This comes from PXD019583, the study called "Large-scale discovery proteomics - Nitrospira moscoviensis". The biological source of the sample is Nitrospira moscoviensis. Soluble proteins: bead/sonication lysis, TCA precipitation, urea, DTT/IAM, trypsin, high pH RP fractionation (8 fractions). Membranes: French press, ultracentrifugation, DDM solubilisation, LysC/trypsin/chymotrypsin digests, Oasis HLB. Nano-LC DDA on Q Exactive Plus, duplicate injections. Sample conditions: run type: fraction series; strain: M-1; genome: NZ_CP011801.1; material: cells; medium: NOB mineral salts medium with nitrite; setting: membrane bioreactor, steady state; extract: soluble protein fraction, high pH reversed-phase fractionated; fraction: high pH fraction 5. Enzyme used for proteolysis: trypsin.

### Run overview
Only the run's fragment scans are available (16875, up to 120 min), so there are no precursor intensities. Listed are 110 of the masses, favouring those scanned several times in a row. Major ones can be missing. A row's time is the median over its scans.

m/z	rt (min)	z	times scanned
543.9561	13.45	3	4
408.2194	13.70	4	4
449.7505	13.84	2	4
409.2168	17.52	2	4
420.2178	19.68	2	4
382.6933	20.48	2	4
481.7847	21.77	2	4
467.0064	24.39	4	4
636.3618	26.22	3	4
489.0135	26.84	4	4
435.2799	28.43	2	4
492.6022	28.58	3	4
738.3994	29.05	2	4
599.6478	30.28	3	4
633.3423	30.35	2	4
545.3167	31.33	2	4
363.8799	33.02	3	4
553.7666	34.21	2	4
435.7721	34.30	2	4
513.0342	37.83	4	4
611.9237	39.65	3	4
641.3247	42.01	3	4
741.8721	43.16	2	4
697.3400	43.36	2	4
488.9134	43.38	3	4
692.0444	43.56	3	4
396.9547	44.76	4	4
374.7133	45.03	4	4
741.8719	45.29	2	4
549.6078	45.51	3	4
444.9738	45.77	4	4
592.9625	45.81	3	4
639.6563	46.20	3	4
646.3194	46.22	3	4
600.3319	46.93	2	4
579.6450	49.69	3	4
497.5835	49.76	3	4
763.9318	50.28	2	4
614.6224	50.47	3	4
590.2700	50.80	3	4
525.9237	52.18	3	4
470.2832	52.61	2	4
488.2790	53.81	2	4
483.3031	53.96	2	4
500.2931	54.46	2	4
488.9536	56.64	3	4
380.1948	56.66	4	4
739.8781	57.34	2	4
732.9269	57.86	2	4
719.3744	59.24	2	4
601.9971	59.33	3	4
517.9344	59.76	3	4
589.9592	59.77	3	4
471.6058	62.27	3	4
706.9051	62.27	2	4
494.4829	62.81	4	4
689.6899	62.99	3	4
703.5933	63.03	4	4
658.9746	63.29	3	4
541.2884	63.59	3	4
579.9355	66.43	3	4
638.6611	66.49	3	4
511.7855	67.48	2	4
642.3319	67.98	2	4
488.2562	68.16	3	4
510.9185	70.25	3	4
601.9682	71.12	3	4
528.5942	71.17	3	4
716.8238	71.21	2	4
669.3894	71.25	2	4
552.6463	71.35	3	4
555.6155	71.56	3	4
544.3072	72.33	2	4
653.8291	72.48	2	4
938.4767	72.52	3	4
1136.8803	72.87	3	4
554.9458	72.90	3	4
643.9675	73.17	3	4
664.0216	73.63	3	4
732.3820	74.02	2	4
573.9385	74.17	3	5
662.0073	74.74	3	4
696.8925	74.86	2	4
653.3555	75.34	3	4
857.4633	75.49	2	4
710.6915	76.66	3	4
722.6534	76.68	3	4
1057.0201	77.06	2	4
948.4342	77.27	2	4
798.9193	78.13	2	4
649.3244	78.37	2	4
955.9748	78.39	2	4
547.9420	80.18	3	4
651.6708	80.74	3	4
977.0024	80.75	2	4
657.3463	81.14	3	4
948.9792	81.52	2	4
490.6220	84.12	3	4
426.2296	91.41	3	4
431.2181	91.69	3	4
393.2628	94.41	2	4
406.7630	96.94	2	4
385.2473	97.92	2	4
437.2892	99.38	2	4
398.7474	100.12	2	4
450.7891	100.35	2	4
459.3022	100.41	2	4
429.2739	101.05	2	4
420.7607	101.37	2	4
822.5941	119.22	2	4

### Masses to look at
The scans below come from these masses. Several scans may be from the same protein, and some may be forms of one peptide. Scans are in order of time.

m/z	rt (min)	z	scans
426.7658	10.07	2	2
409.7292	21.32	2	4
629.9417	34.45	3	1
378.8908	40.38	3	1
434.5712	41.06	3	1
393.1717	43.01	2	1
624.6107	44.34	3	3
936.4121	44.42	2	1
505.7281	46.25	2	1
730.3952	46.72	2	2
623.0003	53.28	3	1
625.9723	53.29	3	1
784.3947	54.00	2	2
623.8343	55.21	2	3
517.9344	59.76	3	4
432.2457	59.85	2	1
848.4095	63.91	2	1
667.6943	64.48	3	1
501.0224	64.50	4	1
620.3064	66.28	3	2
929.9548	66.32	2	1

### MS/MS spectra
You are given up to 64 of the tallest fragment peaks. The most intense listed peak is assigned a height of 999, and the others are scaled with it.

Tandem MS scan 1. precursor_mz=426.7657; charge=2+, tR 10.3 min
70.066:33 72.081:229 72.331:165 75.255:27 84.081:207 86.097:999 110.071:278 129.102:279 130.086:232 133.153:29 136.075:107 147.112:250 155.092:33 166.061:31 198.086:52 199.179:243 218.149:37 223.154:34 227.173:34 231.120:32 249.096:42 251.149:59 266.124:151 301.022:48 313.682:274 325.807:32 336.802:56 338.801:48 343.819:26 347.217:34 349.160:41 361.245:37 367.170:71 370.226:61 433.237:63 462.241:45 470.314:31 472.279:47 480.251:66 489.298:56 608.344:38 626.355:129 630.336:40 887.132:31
Call: LLHQTIK
How sure: 0.99
Protein: Leucine--tRNA ligase (leuS, A0A0K2GJ43)
Explained peaks: immonium K-NH3 at 84.081 | immonium L/I at 86.097 | immonium H at 110.071 | y(1)-H2O at 129.102 | y(1)-NH3 at 130.086 | y(1) at 147.112 | a(2) at 199.179 | internal-LH-CO at 223.154 | b(2) at 227.173 | internal-LH at 251.149 | internal-HQ at 266.124 | y(5)²⁺ at 313.682 | internal-HQT-H2O at 349.160 | y(3) at 361.245 | internal-HQT at 367.170 | y(6)²⁺ at 370.226 | y(4)-NH3 at 472.279 | internal-LHQT at 480.251 | y(4) at 489.298 | y(5)-H2O at 608.344 | y(5) at 626.355

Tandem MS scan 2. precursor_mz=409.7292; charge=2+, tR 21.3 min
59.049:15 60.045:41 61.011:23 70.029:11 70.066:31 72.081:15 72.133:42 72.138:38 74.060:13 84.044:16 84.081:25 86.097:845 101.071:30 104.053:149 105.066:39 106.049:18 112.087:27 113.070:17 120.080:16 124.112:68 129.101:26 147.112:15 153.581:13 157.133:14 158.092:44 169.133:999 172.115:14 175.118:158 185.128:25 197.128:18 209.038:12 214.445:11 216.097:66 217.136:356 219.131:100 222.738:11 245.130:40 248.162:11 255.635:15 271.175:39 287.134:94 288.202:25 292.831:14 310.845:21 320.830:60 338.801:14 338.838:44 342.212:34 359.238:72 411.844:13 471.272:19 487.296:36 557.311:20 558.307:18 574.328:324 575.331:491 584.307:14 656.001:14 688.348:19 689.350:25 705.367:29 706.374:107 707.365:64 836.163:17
Call: LMSQALR
How sure: 0.99
Protein: Protein RecA (recA, A0A0K2GE94)
Explained peaks: immonium S at 60.045 | immonium Q-NH3 at 84.044 | immonium L/I at 86.097 | immonium Q at 101.071 | immonium M at 104.053 | immonium R-NH3 at 112.087 | internal-AL-CO at 157.133 | y(1)-NH3 at 158.092 | y(1) at 175.118 | internal-AL at 185.128 | internal-SQ at 216.097 | a(2) at 217.136 | b(2) at 245.130 | y(2)-NH3 at 271.175 | internal-SQA at 287.134 | y(2) at 288.202 | y(3)-NH3 at 342.212 | y(3) at 359.238 | y(4) at 487.296 | y(5) at 574.328 | y(6) at 705.367

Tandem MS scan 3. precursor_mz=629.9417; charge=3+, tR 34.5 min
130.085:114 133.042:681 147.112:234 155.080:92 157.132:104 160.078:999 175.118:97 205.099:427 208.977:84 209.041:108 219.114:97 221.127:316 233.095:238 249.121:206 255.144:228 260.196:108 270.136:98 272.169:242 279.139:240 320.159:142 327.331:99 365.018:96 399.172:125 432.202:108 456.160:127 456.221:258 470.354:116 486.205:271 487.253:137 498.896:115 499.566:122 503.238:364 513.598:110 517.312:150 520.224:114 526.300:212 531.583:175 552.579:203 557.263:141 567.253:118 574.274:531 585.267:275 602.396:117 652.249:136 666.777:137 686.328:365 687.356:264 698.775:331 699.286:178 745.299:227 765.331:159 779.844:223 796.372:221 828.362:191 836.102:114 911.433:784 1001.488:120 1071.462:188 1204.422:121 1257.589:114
Call: MTPPGM[Oxidation]SVC[Carbamidomethyl]PQC[Carbamidomethyl]HELK
How sure: 0.99
Protein: Large ribosomal subunit protein bL32 (rpmF, A0A0K2G7Z2)
Explained peaks: y(1)-NH3 at 130.085 | immonium C(cam) at 133.042 | y(1) at 147.112 | a(2) at 205.099 | b(2) at 233.095 | y(4)-NH3²⁺ at 255.144 | y(2) at 260.196 | y(7)²⁺ at 456.221 | y(4) at 526.300 | y(14)³⁺ at 552.579 | internal-PPGM[Oxidation]SV at 585.267 | internal-PQC[Carbamidomethyl]HE at 652.249 | y(5) at 686.328 | internal-PQC[Carbamidomethyl]HEL at 765.331 | y(13)²⁺ at 779.844 | y(6)-H2O at 796.372 | y(14)²⁺ at 828.362 | y(7) at 911.433 | y(8) at 1071.462 | y(10) at 1257.589

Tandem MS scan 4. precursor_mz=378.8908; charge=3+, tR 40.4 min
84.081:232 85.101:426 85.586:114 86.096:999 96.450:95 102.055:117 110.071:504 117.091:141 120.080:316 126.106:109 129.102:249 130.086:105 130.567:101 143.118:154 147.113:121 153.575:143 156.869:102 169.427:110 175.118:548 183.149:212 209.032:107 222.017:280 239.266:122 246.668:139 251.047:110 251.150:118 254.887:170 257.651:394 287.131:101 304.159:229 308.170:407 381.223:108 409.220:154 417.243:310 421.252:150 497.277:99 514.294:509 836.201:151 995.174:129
Call: GLHLVTPIER
How sure: 0.99
Protein: DNA ligase (ATP) (ykoU, A0A0K2GDN5)
Explained peaks: immonium L/I at 86.096 | immonium E at 102.055 | immonium H at 110.071 | a(2) at 143.118 | y(1) at 175.118 | internal-LH at 251.150 | y(4)²⁺ at 257.651 | y(2)-NH3 at 287.131 | y(2) at 304.159 | b(3) at 308.170 | y(3) at 417.243 | b(4) at 421.252 | y(4) at 514.294

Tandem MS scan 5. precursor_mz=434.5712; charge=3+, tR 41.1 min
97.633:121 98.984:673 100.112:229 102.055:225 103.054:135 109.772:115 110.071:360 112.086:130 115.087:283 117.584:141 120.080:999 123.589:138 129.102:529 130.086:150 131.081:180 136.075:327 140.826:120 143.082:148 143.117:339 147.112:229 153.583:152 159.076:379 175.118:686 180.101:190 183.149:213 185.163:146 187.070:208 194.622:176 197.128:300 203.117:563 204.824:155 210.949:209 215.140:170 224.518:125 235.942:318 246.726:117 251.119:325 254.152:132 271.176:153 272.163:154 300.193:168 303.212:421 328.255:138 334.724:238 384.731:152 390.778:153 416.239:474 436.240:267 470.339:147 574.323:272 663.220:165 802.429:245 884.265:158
Call: TGELVDLGVDKR
How sure: 0.90
Protein: Protein RecA (recA, A0A0K2GE94)
Explained peaks: immonium E at 102.055 | immonium R-NH3 at 112.086 | a(2) at 131.081 | b(2) at 159.076 | y(1) at 175.118 | y(2) at 303.212 | y(5) at 574.323 | y(7) at 802.429

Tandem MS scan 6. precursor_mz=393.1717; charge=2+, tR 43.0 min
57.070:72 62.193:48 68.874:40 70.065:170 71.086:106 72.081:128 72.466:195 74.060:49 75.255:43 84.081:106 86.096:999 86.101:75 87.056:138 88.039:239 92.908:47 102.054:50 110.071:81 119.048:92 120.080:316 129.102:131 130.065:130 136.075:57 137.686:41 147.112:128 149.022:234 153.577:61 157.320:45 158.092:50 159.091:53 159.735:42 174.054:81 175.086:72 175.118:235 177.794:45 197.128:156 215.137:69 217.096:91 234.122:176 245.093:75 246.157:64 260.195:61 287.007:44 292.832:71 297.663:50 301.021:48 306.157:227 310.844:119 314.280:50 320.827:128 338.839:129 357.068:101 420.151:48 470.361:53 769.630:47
Call: no confident match

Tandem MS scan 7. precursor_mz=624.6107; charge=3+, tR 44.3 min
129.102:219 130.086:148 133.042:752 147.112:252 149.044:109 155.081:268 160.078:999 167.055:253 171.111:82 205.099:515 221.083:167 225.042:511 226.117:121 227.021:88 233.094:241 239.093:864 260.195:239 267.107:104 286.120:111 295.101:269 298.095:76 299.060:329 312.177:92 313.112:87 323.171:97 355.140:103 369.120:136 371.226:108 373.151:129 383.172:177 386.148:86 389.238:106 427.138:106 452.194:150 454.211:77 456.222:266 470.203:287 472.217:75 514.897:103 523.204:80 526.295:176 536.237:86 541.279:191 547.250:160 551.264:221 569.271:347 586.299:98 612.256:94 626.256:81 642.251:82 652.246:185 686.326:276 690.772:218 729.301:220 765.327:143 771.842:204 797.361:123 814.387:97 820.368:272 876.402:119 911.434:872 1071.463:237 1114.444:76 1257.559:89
Against scan 3, the neutral mass is about 15.99 Da lighter. Recurring here: that scan's b(2), y(1), y(2), y(4), y(5), y(7), y(7)²⁺ and y(8). Moved by the same mass, divided by the ion's charge: that scan's y(13)²⁺ to 771.842, y(14)²⁺ to 820.368, y(14)³⁺ to 547.250.
Call: MTPPGMSVC[Carbamidomethyl]PQC[Carbamidomethyl]HELK
How sure: 0.99
Protein: Large ribosomal subunit protein bL32 (rpmF, A0A0K2G7Z2)
Explained peaks: y(1)-H2O at 129.102 | y(1)-NH3 at 130.086 | immonium C(cam) at 133.042 | y(1) at 147.112 | a(2) at 205.099 | b(2) at 233.094 | y(2) at 260.195 | internal-PGM at 286.120 | y(3)-H2O at 371.226 | internal-PGMS at 373.151 | internal-PPGM at 383.172 | internal-C[Carbamidomethyl]PQ at 386.148 | y(3) at 389.238 | internal-C[Carbamidomethyl]HE at 427.138 | y(7)²⁺ at 456.222 | internal-PPGMS at 470.203 | internal-PGMSV at 472.217 | y(13)³⁺ at 514.897 | internal-PQC[Carbamidomethyl]H at 523.204 | y(4) at 526.295 | y(8)²⁺ at 536.237 | y(14)³⁺ at 547.250 | internal-PPGMSV at 569.271 | internal-PQC[Carbamidomethyl]HE at 652.246 | y(5) at 686.326 | internal-PQC[Carbamidomethyl]HEL at 765.327 | y(13)²⁺ at 771.842 | y(6)-NH3 at 797.361 | y(6) at 814.387 | y(14)²⁺ at 820.368 | y(7) at 911.434 | y(8) at 1071.463 | y(10) at 1257.559

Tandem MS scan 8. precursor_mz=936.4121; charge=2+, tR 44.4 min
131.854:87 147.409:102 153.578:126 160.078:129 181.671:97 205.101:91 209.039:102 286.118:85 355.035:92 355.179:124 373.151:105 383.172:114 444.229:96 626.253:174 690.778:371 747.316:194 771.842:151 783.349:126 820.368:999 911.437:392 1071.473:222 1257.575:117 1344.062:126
Same neutral mass as scan 7, in a different charge state and at about the same time. The peaks in common include that scan's y(7), y(8), y(10), y(13)²⁺ and y(14)²⁺.
Call: MTPPGMSVC[Carbamidomethyl]PQC[Carbamidomethyl]HELK
How sure: 0.90
Protein: Large ribosomal subunit protein bL32 (rpmF, A0A0K2G7Z2)
Explained peaks: a(2) at 205.101 | internal-PGM at 286.118 | internal-PGMS at 373.151 | internal-PPGM at 383.172 | y(13)²⁺ at 771.842 | b(8)-H2O at 783.349 | y(14)²⁺ at 820.368 | y(7) at 911.437 | y(8) at 1071.473 | y(10) at 1257.575

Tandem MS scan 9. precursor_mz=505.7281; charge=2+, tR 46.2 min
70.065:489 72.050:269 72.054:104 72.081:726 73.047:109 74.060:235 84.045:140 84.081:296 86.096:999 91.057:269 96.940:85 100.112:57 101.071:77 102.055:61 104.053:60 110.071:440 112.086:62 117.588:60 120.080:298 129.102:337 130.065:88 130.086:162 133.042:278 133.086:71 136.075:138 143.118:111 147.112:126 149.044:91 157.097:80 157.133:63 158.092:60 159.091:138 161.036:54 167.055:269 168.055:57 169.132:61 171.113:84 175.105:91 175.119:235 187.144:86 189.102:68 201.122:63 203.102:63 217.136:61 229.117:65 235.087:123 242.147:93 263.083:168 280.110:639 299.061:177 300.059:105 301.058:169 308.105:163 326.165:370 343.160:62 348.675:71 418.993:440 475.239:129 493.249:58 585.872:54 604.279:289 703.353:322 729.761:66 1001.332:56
Call: C[Carbamidomethyl]FVENWR
How sure: 0.98
Protein: Glucose-6-phosphate 1-dehydrogenase (zwf1, A0A0K2GB65)
Explained peaks: immonium V at 72.081 | immonium E-H2O at 84.045 | immonium E at 102.055 | immonium R-NH3 at 112.086 | immonium F at 120.080 | a(1) at 133.042 | y(1)-NH3 at 158.092 | immonium W at 159.091 | y(1) at 175.119 | a(2) at 280.110 | b(2) at 308.105 | internal-VEN at 343.160 | y(3) at 475.239 | y(4) at 604.279 | y(5) at 703.353

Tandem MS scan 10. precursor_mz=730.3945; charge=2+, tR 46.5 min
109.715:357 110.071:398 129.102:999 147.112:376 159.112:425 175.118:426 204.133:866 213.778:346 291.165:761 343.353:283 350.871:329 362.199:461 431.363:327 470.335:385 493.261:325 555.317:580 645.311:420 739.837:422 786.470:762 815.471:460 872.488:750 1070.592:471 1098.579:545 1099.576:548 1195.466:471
Call: GRVIEIFGPEASGK
How sure: 0.99
Protein: Protein RecA (recA, A0A0K2GE94)
Explained peaks: y(1)-H2O at 129.102 | y(1) at 147.112 | y(2) at 204.133 | y(3) at 291.165 | y(4) at 362.199 | b(5) at 555.317 | y(7) at 645.311 | b(7) at 815.471 | b(8) at 872.488 | a(10) at 1070.592 | b(10) at 1098.579 | b(10) 13C at 1099.576

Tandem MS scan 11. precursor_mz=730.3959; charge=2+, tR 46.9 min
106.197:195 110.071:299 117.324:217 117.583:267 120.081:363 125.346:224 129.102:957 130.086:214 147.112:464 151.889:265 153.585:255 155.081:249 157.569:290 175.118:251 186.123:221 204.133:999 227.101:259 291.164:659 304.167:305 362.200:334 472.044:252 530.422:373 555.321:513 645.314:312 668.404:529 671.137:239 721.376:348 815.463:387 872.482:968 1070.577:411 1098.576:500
The same precursor as scan 10 and at about the same time. The peaks in common include that scan's b(7), b(8), b(10), y(1), y(2), y(3), y(4) and y(7).
Call: GRVIEIFGPEASGK
How sure: 0.99
Protein: Protein RecA (recA, A0A0K2GE94)
Explained peaks: immonium F at 120.081 | y(1)-H2O at 129.102 | y(1)-NH3 at 130.086 | y(1) at 147.112 | internal-GP at 155.081 | y(2)-H2O at 186.123 | y(2) at 204.133 | internal-PE at 227.101 | y(3) at 291.164 | y(4) at 362.200 | b(5) at 555.321 | y(7) at 645.314 | b(6) at 668.404 | b(7) at 815.463 | b(8) at 872.482 | b(10) at 1098.576

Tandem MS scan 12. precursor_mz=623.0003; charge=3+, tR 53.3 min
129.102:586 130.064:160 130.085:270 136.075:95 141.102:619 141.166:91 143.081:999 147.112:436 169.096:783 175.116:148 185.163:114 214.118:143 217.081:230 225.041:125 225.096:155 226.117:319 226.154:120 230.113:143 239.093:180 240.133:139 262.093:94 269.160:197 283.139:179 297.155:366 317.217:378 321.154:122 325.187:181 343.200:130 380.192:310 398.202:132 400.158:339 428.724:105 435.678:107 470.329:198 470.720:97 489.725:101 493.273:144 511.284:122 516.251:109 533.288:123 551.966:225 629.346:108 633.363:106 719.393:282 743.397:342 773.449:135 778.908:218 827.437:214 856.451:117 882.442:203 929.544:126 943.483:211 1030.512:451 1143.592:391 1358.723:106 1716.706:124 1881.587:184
Call: AAAPAGATILSSHSVTDGLK
How sure: 0.99
Protein: Sigma-54 dependent DNA-binding response regulator (NITMOv2_0987, A0A0K2G992)
Explained peaks: y(1)-H2O at 129.102 | y(1)-NH3 at 130.085 | b(2) at 143.081 | y(1) at 147.112 | b(3) at 214.118 | internal-PAG at 226.117 | internal-GAT at 230.113 | internal-AAP at 240.133 | internal-APAG at 297.155 | y(3) at 317.217 | internal-PAGAT at 398.202 | y(8)²⁺ at 428.724 | internal-PAGATI at 511.284 | y(5) at 533.288 | y(17)³⁺ at 551.966 | y(7) at 719.393 | y(15)²⁺ at 743.397 | y(16)²⁺ at 778.908 | y(17)²⁺ at 827.437 | y(8) at 856.451 | y(9) at 943.483 | y(10) at 1030.512 | y(11) at 1143.592

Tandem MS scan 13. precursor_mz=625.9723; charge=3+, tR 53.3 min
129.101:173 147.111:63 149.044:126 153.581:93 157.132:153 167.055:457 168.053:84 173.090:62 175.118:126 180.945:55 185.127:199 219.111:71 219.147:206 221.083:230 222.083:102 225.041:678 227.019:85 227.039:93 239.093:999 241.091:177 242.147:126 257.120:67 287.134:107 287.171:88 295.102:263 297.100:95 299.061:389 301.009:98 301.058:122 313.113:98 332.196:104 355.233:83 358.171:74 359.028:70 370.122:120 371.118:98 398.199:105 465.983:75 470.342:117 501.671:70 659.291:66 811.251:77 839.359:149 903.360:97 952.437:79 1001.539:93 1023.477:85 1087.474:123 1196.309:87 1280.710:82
Call: LAFVATGQALDEEM[Oxidation]AHR selected as M+1
How sure: 0.80
Other candidates: something else (confidence 0.20)
Protein: Adenosylcobinamide kinase (cobU, A0A0K2GBB1), if the peptide is right
Explained peaks: a(2) at 157.132 | y(1) at 175.118 | b(2) at 185.127 | b(3) at 332.196 | y(5) at 659.291 | y(7)-CH4SO at 839.359 | y(7) at 903.360 | y(9)-CH4SO at 1023.477 | y(9) at 1087.474

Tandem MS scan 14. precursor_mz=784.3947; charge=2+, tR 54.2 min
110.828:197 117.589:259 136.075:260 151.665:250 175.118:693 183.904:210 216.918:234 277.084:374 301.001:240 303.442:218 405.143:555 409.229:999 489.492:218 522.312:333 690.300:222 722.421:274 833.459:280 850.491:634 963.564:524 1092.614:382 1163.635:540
Call: M[Oxidation]EQAEIQSLLPHR
How sure: 0.99
Protein: 3-hydroxyacyl-[acyl-carrier-protein] dehydratase FabZ (fabZ, A0A0K2GGH0)
Explained peaks: y(1) at 175.118 | b(2) at 277.084 | b(3) at 405.143 | y(3) at 409.229 | y(4) at 522.312 | y(6) at 722.421 | y(7)-NH3 at 833.459 | y(7) at 850.491 | y(8) at 963.564 | y(9) at 1092.614 | y(10) at 1163.635

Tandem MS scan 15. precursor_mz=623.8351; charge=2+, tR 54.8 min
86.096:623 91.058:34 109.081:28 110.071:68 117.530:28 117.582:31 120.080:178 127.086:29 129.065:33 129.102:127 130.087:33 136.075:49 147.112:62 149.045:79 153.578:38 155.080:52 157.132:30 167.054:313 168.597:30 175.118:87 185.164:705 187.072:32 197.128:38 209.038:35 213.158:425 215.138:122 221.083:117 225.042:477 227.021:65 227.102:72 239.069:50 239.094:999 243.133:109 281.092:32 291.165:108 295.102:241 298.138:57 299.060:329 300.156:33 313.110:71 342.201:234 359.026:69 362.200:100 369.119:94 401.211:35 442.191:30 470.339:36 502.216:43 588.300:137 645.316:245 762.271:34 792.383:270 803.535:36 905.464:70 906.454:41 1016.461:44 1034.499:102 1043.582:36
Relative to scan 10, this peptide measures about 213.12 Da lighter. Recurring here: scan 10's y(1), y(3), y(4) and y(7). Shifted by that mass: scan 10's b(5) to 342.201 (b(3) here).
Call: VIEIFGPEASGK
How sure: 0.99
Protein: Protein RecA (recA, A0A0K2GE94)
Explained peaks: immonium L/I at 86.096 | immonium F at 120.080 | internal-GP-CO at 127.086 | y(1)-H2O at 129.102 | y(1)-NH3 at 130.087 | y(1) at 147.112 | internal-GP at 155.080 | a(2) at 185.164 | b(2) at 213.158 | internal-IE-CO at 215.138 | internal-PE at 227.102 | internal-IE at 243.133 | y(3) at 291.165 | internal-PEA at 298.138 | b(3) at 342.201 | y(4) at 362.200 | internal-PEASG at 442.191 | y(6) at 588.300 | y(7) at 645.316 | y(8) at 792.383 | y(9) at 905.464 | y(10) at 1034.499

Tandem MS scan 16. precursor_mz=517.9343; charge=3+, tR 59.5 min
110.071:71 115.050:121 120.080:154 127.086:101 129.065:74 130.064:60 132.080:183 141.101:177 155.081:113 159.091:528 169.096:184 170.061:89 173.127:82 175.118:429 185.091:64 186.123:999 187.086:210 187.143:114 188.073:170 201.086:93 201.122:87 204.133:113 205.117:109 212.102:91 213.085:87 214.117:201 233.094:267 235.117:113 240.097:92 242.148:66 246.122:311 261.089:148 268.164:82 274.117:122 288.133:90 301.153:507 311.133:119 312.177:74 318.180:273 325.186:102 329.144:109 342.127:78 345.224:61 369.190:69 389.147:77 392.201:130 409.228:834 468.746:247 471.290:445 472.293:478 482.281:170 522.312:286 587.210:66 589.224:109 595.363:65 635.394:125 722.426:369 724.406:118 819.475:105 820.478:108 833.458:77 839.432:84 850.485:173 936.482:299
Compared with scan 14, the neutral mass is about 15.99 Da lighter. The peaks in common include that scan's y(1), y(3), y(4), y(6) and y(7). Moved by the same mass: scan 14's b(2) to 261.089, b(3) to 389.147.
Call: MEQAEIQSLLPHR
How sure: 0.99
Protein: 3-hydroxyacyl-[acyl-carrier-protein] dehydratase FabZ (fabZ, A0A0K2GGH0)
Explained peaks: immonium H at 110.071 | y(1) at 175.118 | y(3)²⁺ at 205.117 | a(2) at 233.094 | b(2) at 261.089 | internal-EQA-H2O at 311.133 | y(2) at 312.177 | internal-EQA at 329.144 | b(3) at 389.147 | y(3)-NH3 at 392.201 | y(3) at 409.228 | y(4) at 522.312 | b(5) at 589.224 | y(5) at 635.394 | y(6) at 722.426 | y(7)-NH3 at 833.458 | y(7) at 850.485

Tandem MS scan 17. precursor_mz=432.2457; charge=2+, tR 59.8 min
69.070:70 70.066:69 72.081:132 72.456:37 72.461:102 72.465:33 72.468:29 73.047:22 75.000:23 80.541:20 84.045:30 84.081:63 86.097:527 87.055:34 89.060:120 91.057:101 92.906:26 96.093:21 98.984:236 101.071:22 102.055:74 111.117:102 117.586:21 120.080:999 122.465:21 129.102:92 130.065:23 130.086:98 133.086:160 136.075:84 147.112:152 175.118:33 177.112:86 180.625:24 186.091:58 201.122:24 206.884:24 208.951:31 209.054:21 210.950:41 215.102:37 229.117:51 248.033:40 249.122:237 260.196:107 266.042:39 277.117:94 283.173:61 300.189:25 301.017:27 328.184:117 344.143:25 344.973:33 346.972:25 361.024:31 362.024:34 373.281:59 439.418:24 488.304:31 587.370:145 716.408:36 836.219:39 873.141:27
Call: FEVDLLK
How sure: 0.99
Protein: 3-hydroxyacyl-[acyl-carrier-protein] dehydratase FabZ (fabZ, A0A0K2GGH0)
Explained peaks: immonium V at 72.081 | immonium E-H2O at 84.045 | immonium K-NH3 at 84.081 | immonium L/I at 86.097 | immonium E at 102.055 | immonium F at 120.080 | y(1)-H2O at 129.102 | y(1)-NH3 at 130.086 | y(1) at 147.112 | internal-EV-CO at 201.122 | internal-VD at 215.102 | internal-EV at 229.117 | a(2) at 249.122 | y(2) at 260.196 | b(2) at 277.117 | internal-VDL at 328.184 | internal-EVD at 344.143 | y(3) at 373.281 | y(4) at 488.304 | y(5) at 587.370 | y(6) at 716.408

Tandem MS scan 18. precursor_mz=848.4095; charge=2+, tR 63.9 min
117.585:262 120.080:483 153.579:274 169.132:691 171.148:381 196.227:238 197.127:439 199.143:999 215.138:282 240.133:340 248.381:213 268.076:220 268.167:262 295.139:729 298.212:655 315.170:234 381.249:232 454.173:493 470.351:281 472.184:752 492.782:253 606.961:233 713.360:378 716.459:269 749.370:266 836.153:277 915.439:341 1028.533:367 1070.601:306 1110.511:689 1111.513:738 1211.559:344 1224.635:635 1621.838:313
Call: [Gln->pyro-Glu]-QGAMTPVIAMGEGHSVK
How sure: 0.90
Protein: Sigma-54 dependent DNA-binding response regulator (NITMOv2_0987, A0A0K2G992)
Explained peaks: internal-PVIA at 381.249 | b(5)-H2O at 454.173 | b(5) at 472.184 | y(7) at 713.360 | y(9) at 915.439 | y(10) at 1028.533 | y(12) at 1224.635

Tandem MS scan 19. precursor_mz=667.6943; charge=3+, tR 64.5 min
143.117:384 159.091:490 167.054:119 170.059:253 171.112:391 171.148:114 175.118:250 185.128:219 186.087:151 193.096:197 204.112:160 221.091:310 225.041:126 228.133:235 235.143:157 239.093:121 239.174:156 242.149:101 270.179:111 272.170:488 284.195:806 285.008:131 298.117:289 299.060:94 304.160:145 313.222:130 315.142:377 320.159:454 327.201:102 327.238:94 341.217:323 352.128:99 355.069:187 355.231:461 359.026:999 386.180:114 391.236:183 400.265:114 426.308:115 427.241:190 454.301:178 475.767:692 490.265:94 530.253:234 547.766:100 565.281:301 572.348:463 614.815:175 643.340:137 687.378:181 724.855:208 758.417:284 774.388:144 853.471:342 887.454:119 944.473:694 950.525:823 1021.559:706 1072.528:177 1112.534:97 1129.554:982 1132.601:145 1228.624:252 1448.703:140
Call: GLIAVVGYVGQGEADTAKPR
How sure: 0.99
Protein: Glutamine-dependent NAD(+) synthetase (nadE, A0A0K2G9R3)
Explained peaks: a(2) at 143.117 | b(2) at 171.112 | y(1) at 175.118 | internal-IA at 185.128 | internal-GQ at 186.087 | internal-GY-CO at 193.096 | internal-GY at 221.091 | internal-AVV at 270.179 | y(2) at 272.170 | b(3) at 284.195 | internal-VGY at 320.159 | internal-AVVG at 327.201 | a(4) at 327.238 | b(4) at 355.231 | y(3) at 400.265 | a(5) at 426.308 | b(5) at 454.301 | y(11)²⁺ at 565.281 | y(5) at 572.348 | y(12)²⁺ at 614.815 | y(6) at 687.378 | y(14)²⁺ at 724.855 | y(7) at 758.417 | y(15)²⁺ at 774.388 | y(8) at 887.454 | y(9) at 944.473 | y(10) at 1072.528 | y(11)-NH3 at 1112.534 | y(11) at 1129.554 | y(12) at 1228.624 | y(14) at 1448.703
Apparently also in the isolation window: WQAPPILPEER, 2+, precursor 668.35. Ions: y(2) at 304.160 | b(2) at 315.142 | b(3) at 386.180 | y(4) at 530.253 | y(5) at 643.340 | y(7) at 853.471 | y(8) at 950.525 | y(9) at 1021.559

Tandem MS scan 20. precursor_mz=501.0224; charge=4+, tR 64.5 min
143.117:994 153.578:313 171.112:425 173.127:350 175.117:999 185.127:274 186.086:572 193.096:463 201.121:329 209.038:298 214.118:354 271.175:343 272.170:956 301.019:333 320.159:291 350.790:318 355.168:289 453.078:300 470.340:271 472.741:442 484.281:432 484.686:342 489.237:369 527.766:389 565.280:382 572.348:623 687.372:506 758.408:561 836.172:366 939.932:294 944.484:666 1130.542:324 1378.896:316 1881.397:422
The same neutral mass as scan 19, at another charge and at about the same time. The peaks in common include that scan's b(2), y(1), y(2), y(5), y(6), y(7), y(9) and y(11)²⁺.
Call: GLIAVVGYVGQGEADTAKPR
How sure: 0.90
Protein: Glutamine-dependent NAD(+) synthetase (nadE, A0A0K2G9R3)
Explained peaks: a(2) at 143.117 | b(2) at 171.112 | y(1) at 175.117 | internal-IA at 185.127 | internal-GQ at 186.086 | y(2) at 272.170 | internal-VGY at 320.159 | y(9)²⁺ at 472.741 | y(10)-H2O²⁺ at 527.766 | y(11)²⁺ at 565.280 | y(5) at 572.348 | y(6) at 687.372 | y(7) at 758.408 | y(9) at 944.484

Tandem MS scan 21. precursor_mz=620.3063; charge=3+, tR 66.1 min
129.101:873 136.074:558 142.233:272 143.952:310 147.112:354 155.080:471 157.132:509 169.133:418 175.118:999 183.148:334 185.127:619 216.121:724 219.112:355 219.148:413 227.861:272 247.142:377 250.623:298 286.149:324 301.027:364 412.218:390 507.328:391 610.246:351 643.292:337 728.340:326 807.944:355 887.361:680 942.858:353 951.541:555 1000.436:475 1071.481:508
Call: LAFVATGQALDEEMAHR
How sure: 0.90
Protein: Adenosylcobinamide kinase (cobU, A0A0K2GBB1)
Explained peaks: a(2) at 157.132 | y(1) at 175.118 | b(2) at 185.127 | y(5) at 643.292 | y(7) at 887.361 | y(8) at 1000.436 | y(9) at 1071.481

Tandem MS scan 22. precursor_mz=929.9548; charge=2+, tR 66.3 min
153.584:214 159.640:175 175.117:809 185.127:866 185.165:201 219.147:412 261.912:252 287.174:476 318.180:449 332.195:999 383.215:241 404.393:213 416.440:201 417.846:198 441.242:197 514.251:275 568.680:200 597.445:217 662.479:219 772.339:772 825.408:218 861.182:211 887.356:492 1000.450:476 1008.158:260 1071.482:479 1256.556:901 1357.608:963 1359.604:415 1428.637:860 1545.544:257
The same neutral mass as scan 21, in a different charge state and at about the same time. Shared peaks include that scan's b(2), y(1), y(7), y(8) and y(9).
Call: LAFVATGQALDEEMAHR
How sure: 0.99
Protein: Adenosylcobinamide kinase (cobU, A0A0K2GBB1)
Explained peaks: y(1) at 175.117 | b(2) at 185.127 | internal-AFV at 318.180 | b(3) at 332.195 | y(3) at 383.215 | y(4) at 514.251 | y(6) at 772.339 | y(7) at 887.356 | y(8) at 1000.450 | y(9) at 1071.482 | y(11) at 1256.556 | y(12) at 1357.608 | y(13) at 1428.637

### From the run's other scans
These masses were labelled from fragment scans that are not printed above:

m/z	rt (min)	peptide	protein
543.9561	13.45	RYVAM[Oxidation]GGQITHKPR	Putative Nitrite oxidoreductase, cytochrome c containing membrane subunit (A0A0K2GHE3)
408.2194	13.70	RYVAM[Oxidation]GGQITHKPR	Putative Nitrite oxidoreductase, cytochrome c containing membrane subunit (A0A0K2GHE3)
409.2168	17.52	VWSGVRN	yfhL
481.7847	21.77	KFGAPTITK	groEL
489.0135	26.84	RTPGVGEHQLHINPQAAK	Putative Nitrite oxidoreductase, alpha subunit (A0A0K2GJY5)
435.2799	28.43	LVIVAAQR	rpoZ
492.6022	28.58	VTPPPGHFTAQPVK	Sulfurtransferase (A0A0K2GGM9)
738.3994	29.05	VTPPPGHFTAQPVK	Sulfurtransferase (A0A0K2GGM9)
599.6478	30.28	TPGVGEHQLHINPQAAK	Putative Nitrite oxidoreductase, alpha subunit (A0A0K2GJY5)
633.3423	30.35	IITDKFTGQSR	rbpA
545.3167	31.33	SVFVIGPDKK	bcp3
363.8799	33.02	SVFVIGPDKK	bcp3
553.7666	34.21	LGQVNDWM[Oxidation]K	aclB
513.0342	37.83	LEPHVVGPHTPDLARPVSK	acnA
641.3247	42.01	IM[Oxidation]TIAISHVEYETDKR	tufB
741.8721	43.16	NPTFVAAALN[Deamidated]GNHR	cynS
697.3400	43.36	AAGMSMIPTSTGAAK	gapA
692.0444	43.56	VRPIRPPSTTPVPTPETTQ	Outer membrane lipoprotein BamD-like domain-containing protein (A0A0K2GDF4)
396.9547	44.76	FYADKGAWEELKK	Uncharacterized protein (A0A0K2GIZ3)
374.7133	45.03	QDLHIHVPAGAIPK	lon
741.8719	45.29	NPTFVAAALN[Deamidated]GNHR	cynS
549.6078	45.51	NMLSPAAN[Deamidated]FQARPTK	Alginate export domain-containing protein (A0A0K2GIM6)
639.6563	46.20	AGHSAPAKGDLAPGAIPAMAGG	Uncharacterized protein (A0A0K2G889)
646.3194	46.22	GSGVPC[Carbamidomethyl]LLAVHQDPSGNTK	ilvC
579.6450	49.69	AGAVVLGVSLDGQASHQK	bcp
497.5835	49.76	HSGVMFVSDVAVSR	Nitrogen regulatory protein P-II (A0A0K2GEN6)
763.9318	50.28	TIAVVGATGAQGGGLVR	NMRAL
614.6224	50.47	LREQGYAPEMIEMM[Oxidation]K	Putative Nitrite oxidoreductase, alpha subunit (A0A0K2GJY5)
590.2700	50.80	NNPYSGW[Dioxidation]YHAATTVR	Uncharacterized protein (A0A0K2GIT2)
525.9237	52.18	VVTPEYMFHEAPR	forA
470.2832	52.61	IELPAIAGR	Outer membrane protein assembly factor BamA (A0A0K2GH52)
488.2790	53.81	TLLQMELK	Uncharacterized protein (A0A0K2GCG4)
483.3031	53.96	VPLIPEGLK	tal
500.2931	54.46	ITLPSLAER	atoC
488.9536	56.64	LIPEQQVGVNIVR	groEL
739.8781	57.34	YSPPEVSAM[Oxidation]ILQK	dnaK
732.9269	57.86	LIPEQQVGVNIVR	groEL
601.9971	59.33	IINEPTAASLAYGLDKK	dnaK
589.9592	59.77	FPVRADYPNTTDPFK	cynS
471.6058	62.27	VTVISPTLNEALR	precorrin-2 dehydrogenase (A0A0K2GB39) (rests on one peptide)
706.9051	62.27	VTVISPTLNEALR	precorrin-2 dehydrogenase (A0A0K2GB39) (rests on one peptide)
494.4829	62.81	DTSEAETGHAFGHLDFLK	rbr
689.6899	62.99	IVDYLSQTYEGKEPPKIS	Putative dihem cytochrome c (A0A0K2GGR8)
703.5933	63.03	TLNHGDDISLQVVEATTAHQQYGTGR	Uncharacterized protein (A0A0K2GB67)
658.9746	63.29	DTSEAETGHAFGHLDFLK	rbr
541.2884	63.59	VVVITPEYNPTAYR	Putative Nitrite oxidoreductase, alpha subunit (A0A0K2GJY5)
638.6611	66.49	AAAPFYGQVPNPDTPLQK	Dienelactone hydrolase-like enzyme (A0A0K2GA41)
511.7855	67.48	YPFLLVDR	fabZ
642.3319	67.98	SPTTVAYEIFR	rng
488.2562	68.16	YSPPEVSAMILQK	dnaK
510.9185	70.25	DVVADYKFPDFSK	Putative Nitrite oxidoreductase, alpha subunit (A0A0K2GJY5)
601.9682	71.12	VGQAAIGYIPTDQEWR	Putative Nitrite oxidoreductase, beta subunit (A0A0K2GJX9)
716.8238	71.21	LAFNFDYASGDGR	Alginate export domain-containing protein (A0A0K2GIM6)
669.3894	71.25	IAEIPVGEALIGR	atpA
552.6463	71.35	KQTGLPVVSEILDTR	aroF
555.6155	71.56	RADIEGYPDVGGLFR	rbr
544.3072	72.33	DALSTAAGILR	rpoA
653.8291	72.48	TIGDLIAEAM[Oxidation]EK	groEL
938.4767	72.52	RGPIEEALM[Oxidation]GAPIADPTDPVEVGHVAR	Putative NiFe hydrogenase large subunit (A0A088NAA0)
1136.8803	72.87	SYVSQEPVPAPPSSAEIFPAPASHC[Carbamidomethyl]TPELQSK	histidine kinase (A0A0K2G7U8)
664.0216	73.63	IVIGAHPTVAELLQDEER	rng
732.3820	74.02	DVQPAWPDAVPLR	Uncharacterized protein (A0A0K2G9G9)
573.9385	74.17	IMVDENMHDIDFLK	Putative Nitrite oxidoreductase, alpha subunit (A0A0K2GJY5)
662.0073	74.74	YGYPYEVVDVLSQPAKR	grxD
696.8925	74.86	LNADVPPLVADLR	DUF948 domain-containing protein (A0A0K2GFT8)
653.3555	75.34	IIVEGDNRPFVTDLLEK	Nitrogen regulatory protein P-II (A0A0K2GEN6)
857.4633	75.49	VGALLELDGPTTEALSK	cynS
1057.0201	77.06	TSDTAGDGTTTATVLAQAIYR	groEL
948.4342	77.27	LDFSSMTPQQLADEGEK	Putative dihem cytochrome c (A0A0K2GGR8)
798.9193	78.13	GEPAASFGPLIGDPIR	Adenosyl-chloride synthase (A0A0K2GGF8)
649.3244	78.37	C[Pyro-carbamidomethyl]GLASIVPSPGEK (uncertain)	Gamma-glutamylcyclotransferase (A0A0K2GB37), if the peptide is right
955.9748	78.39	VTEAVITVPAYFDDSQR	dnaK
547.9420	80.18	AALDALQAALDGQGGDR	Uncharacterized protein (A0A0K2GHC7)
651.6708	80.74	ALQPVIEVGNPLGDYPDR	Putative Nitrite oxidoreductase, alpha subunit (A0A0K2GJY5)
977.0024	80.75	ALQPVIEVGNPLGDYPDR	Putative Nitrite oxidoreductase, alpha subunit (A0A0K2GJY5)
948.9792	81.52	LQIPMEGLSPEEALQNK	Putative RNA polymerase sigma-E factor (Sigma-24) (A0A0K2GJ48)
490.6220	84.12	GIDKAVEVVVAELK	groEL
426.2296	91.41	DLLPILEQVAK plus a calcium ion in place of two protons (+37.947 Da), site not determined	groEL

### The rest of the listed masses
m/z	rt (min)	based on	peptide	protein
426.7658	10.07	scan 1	LLHQTIK	leuS
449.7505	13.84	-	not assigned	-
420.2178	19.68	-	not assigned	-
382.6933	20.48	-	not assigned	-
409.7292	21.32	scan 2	LMSQALR	recA
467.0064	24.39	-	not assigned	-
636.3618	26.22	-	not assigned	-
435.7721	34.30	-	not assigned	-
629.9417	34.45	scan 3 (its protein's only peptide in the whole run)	MTPPGM[Oxidation]SVC[Carbamidomethyl]PQC[Carbamidomethyl]HELK	rpmF (rests on one peptide)
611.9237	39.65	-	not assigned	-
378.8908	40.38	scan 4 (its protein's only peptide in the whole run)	GLHLVTPIER	ykoU (rests on one peptide)
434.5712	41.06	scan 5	TGELVDLGVDKR	recA
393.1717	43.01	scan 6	not assigned	-
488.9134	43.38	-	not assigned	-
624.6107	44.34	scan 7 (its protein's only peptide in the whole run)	MTPPGMSVC[Carbamidomethyl]PQC[Carbamidomethyl]HELK	rpmF (rests on one peptide)
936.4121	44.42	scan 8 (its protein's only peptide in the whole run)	MTPPGMSVC[Carbamidomethyl]PQC[Carbamidomethyl]HELK	rpmF (rests on one peptide)
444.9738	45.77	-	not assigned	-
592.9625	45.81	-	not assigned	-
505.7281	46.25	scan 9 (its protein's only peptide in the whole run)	C[Carbamidomethyl]FVENWR	zwf1 (rests on one peptide)
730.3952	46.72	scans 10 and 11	GRVIEIFGPEASGK	recA
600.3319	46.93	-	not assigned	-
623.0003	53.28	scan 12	AAAPAGATILSSHSVTDGLK	Sigma-54 dependent DNA-binding response regulator (A0A0K2G992)
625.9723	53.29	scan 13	LAFVATGQALDEEM[Oxidation]AHR selected as M+1 (uncertain)	cobU, if the peptide is right
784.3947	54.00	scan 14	M[Oxidation]EQAEIQSLLPHR	fabZ
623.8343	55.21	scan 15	VIEIFGPEASGK	recA
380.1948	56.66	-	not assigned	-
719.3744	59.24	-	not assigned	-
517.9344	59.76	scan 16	MEQAEIQSLLPHR	fabZ
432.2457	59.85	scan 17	FEVDLLK	fabZ
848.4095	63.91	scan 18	[Gln->pyro-Glu]-QGAMTPVIAMGEGHSVK	Sigma-54 dependent DNA-binding response regulator (A0A0K2G992)
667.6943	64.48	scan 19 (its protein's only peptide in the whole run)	GLIAVVGYVGQGEADTAKPR	nadE (rests on one peptide)
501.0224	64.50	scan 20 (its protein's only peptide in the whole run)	GLIAVVGYVGQGEADTAKPR	nadE (rests on one peptide)
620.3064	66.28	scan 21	LAFVATGQALDEEMAHR	cobU
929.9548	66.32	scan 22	LAFVATGQALDEEMAHR	cobU
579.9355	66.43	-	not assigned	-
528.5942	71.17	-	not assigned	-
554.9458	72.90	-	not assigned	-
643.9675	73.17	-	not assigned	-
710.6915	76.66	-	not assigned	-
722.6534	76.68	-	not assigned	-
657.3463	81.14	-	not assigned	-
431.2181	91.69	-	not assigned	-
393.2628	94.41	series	probably an ethoxylated polymer, one of a series with steps of C2H4O	-
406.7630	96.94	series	probably an ethoxylated polymer, one of a series with steps of C2H4O	-
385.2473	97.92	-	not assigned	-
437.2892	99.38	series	probably an ethoxylated polymer, one of a series with steps of C2H4O	-
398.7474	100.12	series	probably an ethoxylated polymer, one of a series with steps of C2H4O	-
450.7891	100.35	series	probably an ethoxylated polymer, one of a series with steps of C2H4O	-
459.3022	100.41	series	probably an ethoxylated polymer, one of a series with steps of C2H4O	-
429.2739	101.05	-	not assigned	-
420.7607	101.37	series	probably an ethoxylated polymer, one of a series with steps of C2H4O	-
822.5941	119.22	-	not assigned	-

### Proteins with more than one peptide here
- Scans 2, 5, 10, 11 and 15: 4 peptides of Protein RecA (recA, A0A0K2GE94). These scans cover residues 61-74, 172-178 and 273-284 of its 357 residues.
- Scans 12 and 18: 2 peptides of Sigma-54 dependent DNA-binding response regulator (NITMOv2_0987, A0A0K2G992). These scans cover residues 21-40 and 68-84 of its 446 residues.
- Scans 14, 16 and 17: 2 peptides of 3-hydroxyacyl-[acyl-carrier-protein] dehydratase FabZ (fabZ, A0A0K2GGH0). These scans cover residues 1-13 and 105-111 of its 144 residues.